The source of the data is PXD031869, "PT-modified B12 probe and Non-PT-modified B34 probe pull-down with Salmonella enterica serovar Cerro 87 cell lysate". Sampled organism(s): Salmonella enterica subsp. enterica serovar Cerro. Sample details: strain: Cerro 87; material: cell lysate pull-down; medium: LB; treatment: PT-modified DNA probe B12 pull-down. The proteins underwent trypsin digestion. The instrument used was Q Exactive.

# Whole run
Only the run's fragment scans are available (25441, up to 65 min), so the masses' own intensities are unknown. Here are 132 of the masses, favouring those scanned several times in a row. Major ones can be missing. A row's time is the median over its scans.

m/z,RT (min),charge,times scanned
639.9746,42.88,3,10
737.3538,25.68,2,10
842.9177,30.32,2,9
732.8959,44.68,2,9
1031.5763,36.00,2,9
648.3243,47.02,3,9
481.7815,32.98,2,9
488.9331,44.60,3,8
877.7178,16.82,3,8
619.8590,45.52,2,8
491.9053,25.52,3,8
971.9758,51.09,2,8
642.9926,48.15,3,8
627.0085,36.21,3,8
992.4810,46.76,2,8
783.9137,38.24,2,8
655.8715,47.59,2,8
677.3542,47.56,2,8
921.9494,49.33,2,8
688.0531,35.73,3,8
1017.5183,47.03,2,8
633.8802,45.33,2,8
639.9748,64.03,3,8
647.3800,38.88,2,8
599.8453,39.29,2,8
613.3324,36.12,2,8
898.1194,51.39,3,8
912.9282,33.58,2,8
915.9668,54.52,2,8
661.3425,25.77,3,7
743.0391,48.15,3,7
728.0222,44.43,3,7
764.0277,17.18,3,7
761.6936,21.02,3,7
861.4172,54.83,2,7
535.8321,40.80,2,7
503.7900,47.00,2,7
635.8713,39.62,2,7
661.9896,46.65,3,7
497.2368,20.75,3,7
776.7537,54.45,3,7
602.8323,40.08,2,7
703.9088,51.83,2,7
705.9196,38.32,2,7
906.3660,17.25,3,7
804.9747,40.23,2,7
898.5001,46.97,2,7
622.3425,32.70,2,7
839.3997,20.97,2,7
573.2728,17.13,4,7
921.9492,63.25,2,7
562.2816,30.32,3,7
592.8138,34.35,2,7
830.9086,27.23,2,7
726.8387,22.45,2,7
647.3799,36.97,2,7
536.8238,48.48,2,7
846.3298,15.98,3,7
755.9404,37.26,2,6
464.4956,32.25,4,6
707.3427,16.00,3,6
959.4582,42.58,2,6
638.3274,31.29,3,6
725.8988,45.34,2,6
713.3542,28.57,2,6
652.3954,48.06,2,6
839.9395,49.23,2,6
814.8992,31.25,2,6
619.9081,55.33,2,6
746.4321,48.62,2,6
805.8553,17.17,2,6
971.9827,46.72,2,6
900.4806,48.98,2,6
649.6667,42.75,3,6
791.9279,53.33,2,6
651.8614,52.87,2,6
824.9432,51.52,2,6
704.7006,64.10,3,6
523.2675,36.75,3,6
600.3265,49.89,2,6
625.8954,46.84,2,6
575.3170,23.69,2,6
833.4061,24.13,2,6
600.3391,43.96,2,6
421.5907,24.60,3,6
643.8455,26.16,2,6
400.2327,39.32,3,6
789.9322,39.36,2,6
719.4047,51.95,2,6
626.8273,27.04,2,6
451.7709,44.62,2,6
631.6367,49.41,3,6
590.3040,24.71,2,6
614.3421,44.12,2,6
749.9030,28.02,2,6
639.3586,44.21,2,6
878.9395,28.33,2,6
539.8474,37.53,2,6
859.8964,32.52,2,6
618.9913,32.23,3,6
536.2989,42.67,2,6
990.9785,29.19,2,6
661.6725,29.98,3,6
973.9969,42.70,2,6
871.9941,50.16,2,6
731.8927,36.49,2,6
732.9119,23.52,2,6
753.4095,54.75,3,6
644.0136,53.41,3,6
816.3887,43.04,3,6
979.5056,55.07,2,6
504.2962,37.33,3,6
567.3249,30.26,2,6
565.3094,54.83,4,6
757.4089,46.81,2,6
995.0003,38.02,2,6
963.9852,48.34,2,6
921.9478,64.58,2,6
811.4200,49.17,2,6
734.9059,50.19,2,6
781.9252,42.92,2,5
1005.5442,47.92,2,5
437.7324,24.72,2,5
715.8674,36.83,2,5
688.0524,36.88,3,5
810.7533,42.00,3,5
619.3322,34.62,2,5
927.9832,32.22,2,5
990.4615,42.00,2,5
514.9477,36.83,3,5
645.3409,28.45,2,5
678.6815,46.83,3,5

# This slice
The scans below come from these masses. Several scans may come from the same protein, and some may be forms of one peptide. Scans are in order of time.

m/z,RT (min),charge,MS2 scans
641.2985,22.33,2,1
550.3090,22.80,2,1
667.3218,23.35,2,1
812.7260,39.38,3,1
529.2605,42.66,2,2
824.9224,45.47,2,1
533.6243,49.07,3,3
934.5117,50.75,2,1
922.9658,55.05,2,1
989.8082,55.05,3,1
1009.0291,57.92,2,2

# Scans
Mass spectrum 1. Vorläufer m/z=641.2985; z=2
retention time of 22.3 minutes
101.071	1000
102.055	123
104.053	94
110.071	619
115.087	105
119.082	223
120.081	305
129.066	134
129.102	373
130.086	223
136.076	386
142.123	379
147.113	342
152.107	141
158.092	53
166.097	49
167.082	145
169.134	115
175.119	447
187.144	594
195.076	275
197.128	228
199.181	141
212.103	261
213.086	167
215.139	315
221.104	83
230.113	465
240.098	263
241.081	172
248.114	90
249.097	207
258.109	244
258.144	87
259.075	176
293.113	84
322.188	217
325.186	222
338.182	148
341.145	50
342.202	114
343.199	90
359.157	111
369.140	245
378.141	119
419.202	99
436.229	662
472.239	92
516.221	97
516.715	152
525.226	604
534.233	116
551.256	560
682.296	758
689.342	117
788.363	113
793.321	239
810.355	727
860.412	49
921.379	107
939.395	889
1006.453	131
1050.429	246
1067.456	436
Proposed peptide: LTQEQMDNFR
Probability: 99%
Source protein: Pyruvate dehydrogenase E1 component (aceE, A0A2T9Q7U7)
Matched peaks: 101.07: imm(Q), 102.06: imm(E), 104.05: imm(M), 120.08: imm(F), 158.09: y1-NH3, 175.12: y1, 187.14: a2, 197.13: b2-H2O, 212.10: TQ-H2O internal, 215.14: b2, 230.11: TQ internal, 240.10: QE-H2O internal, 258.11: QE internal, 322.19: y2, 325.19: b3-H2O, 341.15: TQE-H2O internal, 343.20: b3, 359.16: TQE internal, 419.20: y3-NH3, 436.23: y3, 472.24: b4, 525.23: y8-H2O^2+, 534.23: y8^2+, 551.26: y4, 682.30: y5, 793.32: y6-NH3, 810.36: y6, 921.38: y7-H2O, 939.40: y7, 1050.43: y8-NH3, 1067.46: y8

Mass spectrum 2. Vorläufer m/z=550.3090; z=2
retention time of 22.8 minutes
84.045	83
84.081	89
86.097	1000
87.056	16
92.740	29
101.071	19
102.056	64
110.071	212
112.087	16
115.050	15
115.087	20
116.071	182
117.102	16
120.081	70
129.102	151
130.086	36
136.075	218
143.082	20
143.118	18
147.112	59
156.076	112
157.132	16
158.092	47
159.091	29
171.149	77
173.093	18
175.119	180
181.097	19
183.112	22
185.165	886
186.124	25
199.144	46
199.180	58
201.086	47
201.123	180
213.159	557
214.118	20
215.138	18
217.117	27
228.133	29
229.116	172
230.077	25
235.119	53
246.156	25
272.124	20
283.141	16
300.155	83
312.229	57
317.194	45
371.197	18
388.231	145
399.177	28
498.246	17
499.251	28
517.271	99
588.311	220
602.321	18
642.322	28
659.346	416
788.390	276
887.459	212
Proposed peptide: LVVEAAEAAAR
Probability: 99%
Source protein: Citrate lyase subunit beta (citE, A0A2T9QAC3)
Matched peaks: 84.05: imm(E-H2O), 86.10: imm(L/I), 102.06: imm(E), 112.09: imm(R-NH3), 115.09: AA-CO internal, 143.08: AA internal, 158.09: y1-NH3, 171.15: VV-CO internal, 173.09: EA-CO internal, 175.12: y1, 185.17: a2, 199.14: VV internal, 201.09: EA internal, 201.12: VE-CO internal, 213.16: b2, 214.12: AAA internal, 229.12: VE internal, 246.16: y2, 272.12: EAA internal, 300.16: VEA internal, 312.23: b3, 317.19: y3, 388.23: y4, 517.27: y5, 588.31: y6, 642.32: y7-NH3, 659.35: y7, 788.39: y8, 887.46: y9

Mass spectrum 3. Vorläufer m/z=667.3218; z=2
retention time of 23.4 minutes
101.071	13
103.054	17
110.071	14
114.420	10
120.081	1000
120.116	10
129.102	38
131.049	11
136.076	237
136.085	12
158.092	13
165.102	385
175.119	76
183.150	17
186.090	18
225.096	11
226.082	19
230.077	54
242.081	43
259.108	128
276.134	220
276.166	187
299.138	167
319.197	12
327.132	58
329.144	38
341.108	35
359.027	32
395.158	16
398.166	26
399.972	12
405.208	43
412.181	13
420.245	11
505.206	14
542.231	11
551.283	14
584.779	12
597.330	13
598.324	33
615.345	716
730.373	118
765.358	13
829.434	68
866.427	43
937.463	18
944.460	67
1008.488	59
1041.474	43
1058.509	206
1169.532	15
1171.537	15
Proposed peptide: FQNDVDPIETR
Probability: 99%
Source protein: Pyruvate dehydrogenase E1 component (aceE, A0A2T9Q7U7)
Matched peaks: 101.07: imm(Q), 120.08: imm(F), 158.09: y1-NH3, 175.12: y1, 230.08: ND internal, 259.11: b2-NH3, 276.13: b2, 276.17: y2, 329.14: NDV internal, 405.21: y3, 505.21: b4, 584.78: y10-H2O^2+, 597.33: y5-H2O, 598.32: y5-NH3, 615.35: y5, 730.37: y6, 829.43: y7, 944.46: y8, 1041.47: y9-NH3, 1058.51: y9, 1169.53: y10-NH3

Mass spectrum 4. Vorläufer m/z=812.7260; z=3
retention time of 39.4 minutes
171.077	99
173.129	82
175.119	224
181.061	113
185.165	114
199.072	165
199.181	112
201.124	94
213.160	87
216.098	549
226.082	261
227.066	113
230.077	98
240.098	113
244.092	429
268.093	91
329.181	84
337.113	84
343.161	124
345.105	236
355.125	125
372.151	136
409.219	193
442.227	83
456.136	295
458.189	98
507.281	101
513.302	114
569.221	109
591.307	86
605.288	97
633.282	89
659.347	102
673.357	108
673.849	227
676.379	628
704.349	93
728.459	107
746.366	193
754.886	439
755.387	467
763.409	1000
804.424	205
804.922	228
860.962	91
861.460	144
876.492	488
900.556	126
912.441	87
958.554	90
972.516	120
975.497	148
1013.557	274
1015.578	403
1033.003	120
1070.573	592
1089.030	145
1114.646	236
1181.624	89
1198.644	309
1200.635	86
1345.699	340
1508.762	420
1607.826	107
Proposed peptide: NEQDGGDLVYFQGHISPGIYAR
Probability: 99%
Source protein: Pyruvate dehydrogenase E1 component (aceE, A0A2T9Q7U7)
Matched peaks: 173.13: IS-CO internal, 175.12: y1, 185.17: LV-CO internal, 201.12: IS internal, 213.16: LV internal, 216.10: a2, 226.08: b2-H2O, 227.07: b2-NH3, 230.08: DGG internal, 244.09: b2, 343.16: GGDL internal, 345.11: DGGD internal, 355.13: b3-NH3, 372.15: b3, 409.22: y3, 507.28: y9^2+, 591.31: y11-NH3^2+, 659.35: y6-NH3, 673.36: y12^2+, 676.38: y6, 746.37: y13-NH3^2+, 754.89: y13^2+, 755.39: y13^2+ iso1, 763.41: y7, 804.42: y14^2+, 804.92: y14^2+ iso1, 860.96: y15^2+, 861.46: y15^2+ iso1, 876.49: y8, 975.50: y18^2+, 1013.56: y9, 1033.00: y19^2+, 1070.57: y10, 1345.70: y12, 1508.76: y13, 1607.83: y14

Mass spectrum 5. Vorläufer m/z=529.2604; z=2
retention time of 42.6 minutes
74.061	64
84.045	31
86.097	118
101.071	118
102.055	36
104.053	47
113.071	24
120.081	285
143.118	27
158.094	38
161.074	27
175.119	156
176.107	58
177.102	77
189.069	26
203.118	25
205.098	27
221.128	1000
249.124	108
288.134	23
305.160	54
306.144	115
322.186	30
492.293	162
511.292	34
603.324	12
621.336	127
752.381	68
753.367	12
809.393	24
Proposed peptide: TFGMEGLFR
Probability: 99%
Source protein: Pyruvate dehydrogenase E1 component (aceE, A0A2T9Q7U7)
Matched peaks: 74.06: a1, 84.05: imm(E-H2O), 86.10: imm(L/I), 102.06: imm(E), 104.05: imm(M), 120.08: imm(F), 158.09: y1-NH3, 161.07: GM-CO internal, 175.12: y1, 177.10: FG-CO internal, 189.07: GM internal, 205.10: FG internal, 221.13: a2, 249.12: b2, 288.13: b3-H2O, 305.16: y2-NH3, 306.14: b3, 322.19: y2, 492.29: y4, 603.32: y5-H2O, 621.34: y5, 752.38: y6, 809.39: y7

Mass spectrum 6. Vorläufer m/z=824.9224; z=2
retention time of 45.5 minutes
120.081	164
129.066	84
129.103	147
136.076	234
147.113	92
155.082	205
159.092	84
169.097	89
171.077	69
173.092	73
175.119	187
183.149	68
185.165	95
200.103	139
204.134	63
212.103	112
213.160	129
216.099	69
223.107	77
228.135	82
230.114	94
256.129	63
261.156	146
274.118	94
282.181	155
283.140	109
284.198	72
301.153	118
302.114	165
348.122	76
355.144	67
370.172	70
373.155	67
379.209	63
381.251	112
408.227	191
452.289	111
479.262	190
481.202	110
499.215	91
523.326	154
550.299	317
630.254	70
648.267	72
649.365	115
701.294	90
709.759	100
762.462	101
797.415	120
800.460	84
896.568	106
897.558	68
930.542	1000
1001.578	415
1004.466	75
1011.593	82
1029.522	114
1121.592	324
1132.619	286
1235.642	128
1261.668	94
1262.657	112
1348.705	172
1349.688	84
Proposed peptide: AGATSEMAPALVAAFGGK
Probability: 99%
Source protein: PTS system glucose-specific EIICB component (ptsG, P37439)
Matched peaks: 120.08: imm(F), 129.07: b2, 129.10: y1-H2O, 147.11: y1, 155.08: AT-H2O internal, 169.10: AP internal, 173.09: AT internal, 185.17: LV-CO internal, 200.10: b3, 204.13: y2, 212.10: GAT-H2O internal, 213.16: LV internal, 230.11: GAT internal, 261.16: y3, 282.18: PAL internal, 283.14: b4-H2O, 284.20: ALV internal, 301.15: b4, 348.12: SEM internal, 370.17: b5-H2O, 381.25: PALV internal, 408.23: y4, 452.29: PALVA internal, 479.26: y5, 499.22: b6-H2O, 523.33: PALVAA internal, 550.30: y6, 630.25: b7-H2O, 648.27: b7, 649.37: y7, 701.29: b8-H2O, 930.54: y10, 1001.58: y11, 1132.62: y12, 1261.67: y13, 1348.71: y14

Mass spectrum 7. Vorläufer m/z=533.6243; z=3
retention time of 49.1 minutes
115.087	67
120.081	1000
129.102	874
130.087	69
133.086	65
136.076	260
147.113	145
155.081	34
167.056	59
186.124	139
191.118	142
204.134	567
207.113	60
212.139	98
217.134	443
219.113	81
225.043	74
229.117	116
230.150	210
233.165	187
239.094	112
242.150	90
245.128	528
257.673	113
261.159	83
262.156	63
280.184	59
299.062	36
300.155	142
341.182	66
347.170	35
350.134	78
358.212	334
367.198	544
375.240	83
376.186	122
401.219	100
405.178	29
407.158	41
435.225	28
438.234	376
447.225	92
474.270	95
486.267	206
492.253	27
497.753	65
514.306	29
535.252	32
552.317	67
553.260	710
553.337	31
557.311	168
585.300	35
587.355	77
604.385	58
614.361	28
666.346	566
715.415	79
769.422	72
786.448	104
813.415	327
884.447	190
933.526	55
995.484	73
Proposed peptide: none found

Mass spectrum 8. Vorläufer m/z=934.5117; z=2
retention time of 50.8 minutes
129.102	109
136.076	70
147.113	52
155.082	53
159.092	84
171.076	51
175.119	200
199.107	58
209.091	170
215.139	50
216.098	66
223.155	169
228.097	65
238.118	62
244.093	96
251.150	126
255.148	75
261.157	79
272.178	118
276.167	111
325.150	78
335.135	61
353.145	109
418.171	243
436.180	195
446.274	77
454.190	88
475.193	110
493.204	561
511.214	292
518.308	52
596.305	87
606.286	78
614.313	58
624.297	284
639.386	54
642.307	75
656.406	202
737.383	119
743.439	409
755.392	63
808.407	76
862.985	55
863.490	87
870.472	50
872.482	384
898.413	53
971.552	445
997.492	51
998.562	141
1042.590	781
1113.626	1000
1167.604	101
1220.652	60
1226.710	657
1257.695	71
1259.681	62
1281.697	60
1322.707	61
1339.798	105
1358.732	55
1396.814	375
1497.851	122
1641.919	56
Proposed peptide: EPGSTGLLAAVESPLGITR
Probability: 99%
Source protein: Citrate lyase subunit beta (citE, A0A2T9QAC3)
Matched peaks: 155.08: PG internal, 175.12: y1, 199.11: a2, 209.09: b2-H2O, 215.14: IT internal, 276.17: y2, 353.15: b4-H2O, 446.27: y4, 454.19: b5-H2O, 511.21: b6-H2O, 614.31: a7, 624.30: b7-H2O, 639.39: y6-NH3, 642.31: b7, 656.41: y6, 737.38: b8-H2O, 743.44: y7, 755.39: b8, 872.48: y8, 971.55: y9, 1042.59: y10, 1113.63: y11, 1226.71: y12, 1339.80: y13, 1396.81: y14, 1497.85: y15, 1641.92: y17

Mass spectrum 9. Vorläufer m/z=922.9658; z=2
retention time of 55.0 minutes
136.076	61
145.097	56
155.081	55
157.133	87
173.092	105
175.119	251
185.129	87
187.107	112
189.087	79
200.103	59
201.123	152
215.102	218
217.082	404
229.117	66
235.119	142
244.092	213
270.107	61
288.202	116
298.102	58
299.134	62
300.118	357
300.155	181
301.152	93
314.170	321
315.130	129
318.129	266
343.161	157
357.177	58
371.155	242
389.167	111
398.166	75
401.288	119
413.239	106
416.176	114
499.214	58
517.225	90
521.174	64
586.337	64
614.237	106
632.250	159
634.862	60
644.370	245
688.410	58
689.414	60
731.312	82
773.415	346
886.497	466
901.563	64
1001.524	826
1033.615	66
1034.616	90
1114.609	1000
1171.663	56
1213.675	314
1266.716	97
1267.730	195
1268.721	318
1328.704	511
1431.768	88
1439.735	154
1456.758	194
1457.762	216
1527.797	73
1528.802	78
Proposed peptide: TDTAQDVIDIENEILR
Probability: 99%
Source protein: Citrate lyase subunit beta (citE, A0A2T9QAC3)
Matched peaks: 145.10: TA-CO internal, 155.08: TA-H2O internal, 173.09: TA internal, 175.12: y1, 187.11: DV-CO internal, 189.09: a2, 200.10: AQ internal, 201.12: ID-CO internal, 215.10: DV internal, 217.08: b2, 229.12: ID internal, 244.09: QD internal, 288.20: y2, 300.12: b3-H2O, 301.15: TAQ internal, 315.13: AQD internal, 318.13: b3, 343.16: QDV internal, 357.18: IEN internal, 371.16: b4-H2O, 389.17: b4, 401.29: y3, 416.18: DTAQ internal, 499.21: b5-H2O, 517.23: b5, 614.24: b6-H2O, 632.25: b6, 644.37: y5, 731.31: b7, 773.42: y6, 886.50: y7, 1001.52: y8, 1114.61: y9, 1213.68: y10, 1328.70: y11, 1439.74: y12-NH3, 1456.76: y12, 1457.76: y12 iso1, 1527.80: y13, 1528.80: y13 iso1

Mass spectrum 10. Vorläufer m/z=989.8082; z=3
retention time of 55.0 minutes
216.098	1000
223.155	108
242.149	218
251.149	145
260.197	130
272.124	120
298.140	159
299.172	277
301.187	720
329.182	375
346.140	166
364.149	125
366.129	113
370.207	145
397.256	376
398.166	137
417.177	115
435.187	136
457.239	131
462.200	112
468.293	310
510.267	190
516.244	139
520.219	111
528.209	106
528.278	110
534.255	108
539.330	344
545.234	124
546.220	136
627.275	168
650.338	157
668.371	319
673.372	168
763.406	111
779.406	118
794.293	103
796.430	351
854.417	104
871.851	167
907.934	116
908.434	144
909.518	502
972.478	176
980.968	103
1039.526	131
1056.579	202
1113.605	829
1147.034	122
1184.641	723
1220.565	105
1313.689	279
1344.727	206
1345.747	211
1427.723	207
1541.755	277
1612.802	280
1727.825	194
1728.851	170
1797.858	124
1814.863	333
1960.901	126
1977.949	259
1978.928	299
Proposed peptide: SAGIQAFDTVYSDANNEAGFLQEAAHIK
Probability: 99%
Source protein: Citrate lyase subunit beta (citE, A0A2T9QAC3)
Matched peaks: 216.10: b3, 223.16: HI-CO internal, 242.15: IQ internal, 251.15: HI internal, 260.20: y2, 272.12: EAA internal, 299.17: GIQ internal, 301.19: a4, 329.18: b4, 346.14: FDT-H2O internal, 364.15: FDT internal, 366.13: YSD internal, 370.21: AGIQ internal, 397.26: y3, 435.19: AFDT internal, 457.24: b5, 462.20: QAFD internal, 468.29: y4, 510.27: b6-H2O, 528.28: b6, 539.33: y5, 668.37: y6, 779.41: y7-NH3, 796.43: y7, 907.93: y17^2+, 908.43: y17^2+ iso1, 909.52: y8, 972.48: b10-H2O, 1056.58: y9, 1113.61: y10, 1147.03: y21^2+, 1184.64: y11, 1220.57: y22^2+, 1313.69: y12, 1427.72: y13, 1541.76: y14, 1612.80: y15, 1727.83: y16, 1797.86: y17-NH3, 1814.86: y17, 1960.90: y18-NH3, 1977.95: y18

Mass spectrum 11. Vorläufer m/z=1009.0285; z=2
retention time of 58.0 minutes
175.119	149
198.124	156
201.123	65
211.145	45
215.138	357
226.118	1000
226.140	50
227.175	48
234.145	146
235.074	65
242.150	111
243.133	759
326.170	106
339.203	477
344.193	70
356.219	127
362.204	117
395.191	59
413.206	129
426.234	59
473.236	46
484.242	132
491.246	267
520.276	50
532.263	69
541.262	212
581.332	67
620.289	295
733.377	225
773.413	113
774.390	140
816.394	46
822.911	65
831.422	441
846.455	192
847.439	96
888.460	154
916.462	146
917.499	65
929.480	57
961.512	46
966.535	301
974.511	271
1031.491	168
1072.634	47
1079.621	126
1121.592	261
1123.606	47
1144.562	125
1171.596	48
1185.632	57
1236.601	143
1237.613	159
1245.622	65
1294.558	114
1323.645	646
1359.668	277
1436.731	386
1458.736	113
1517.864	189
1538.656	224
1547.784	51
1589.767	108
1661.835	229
Proposed peptide: LELPQLSDFGALLEEQSK
Probability: 99%
Source protein: Pyruvate dehydrogenase E1 component (aceE, A0A2T9Q7U7)
Matched peaks: 198.12: PQ-CO internal, 201.12: LS internal, 211.15: LP internal, 215.14: a2, 226.12: PQ internal, 227.18: LL internal, 234.15: y2, 242.15: QL internal, 243.13: b2, 339.20: LPQ internal, 344.19: y3-H2O, 356.22: b3, 362.20: y3, 426.23: PQLS internal, 473.24: y4-H2O, 491.25: y4, 541.26: PQLSD internal, 581.33: b5, 620.29: y5, 733.38: y6, 774.39: y14-NH3^2+, 822.91: y15-NH3^2+, 831.42: y15^2+, 846.46: y7, 917.50: y8, 974.51: y9, 1121.59: y10, 1171.60: b11, 1236.60: y11, 1237.61: y11 iso1, 1323.65: y12, 1436.73: y13, 1547.78: y14-NH3, 1661.84: y15

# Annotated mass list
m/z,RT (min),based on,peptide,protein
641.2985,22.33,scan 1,LTQEQMDNFR,aceE
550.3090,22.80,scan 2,LVVEAAEAAAR,citE
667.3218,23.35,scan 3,FQNDVDPIETR,aceE
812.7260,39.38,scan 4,NEQDGGDLVYFQGHISPGIYAR,aceE
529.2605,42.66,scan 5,TFGMEGLFR,aceE
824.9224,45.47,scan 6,AGATSEMAPALVAAFGGK,ptsG
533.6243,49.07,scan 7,unassigned,-
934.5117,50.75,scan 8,EPGSTGLLAAVESPLGITR,citE
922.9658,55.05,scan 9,TDTAQDVIDIENEILR,citE
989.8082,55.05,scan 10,SAGIQAFDTVYSDANNEAGFLQEAAHIK,citE
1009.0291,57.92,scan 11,LELPQLSDFGALLEEQSK,aceE

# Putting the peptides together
- Scans 1, 3, 4, 5 and 11: 5 peptides of Pyruvate dehydrogenase E1 component (aceE, A0A2T9Q7U7). These scans cover residues 5-15, 130-151, 158-167, 474-491 and 526-534 of its 887 residues.
- Scans 2, 8, 9 and 10: 4 peptides of Citrate lyase subunit beta (citE, A0A2T9QAC3). These scans cover residues 105-120, 128-146, 195-222 and 256-266 of its 302 residues.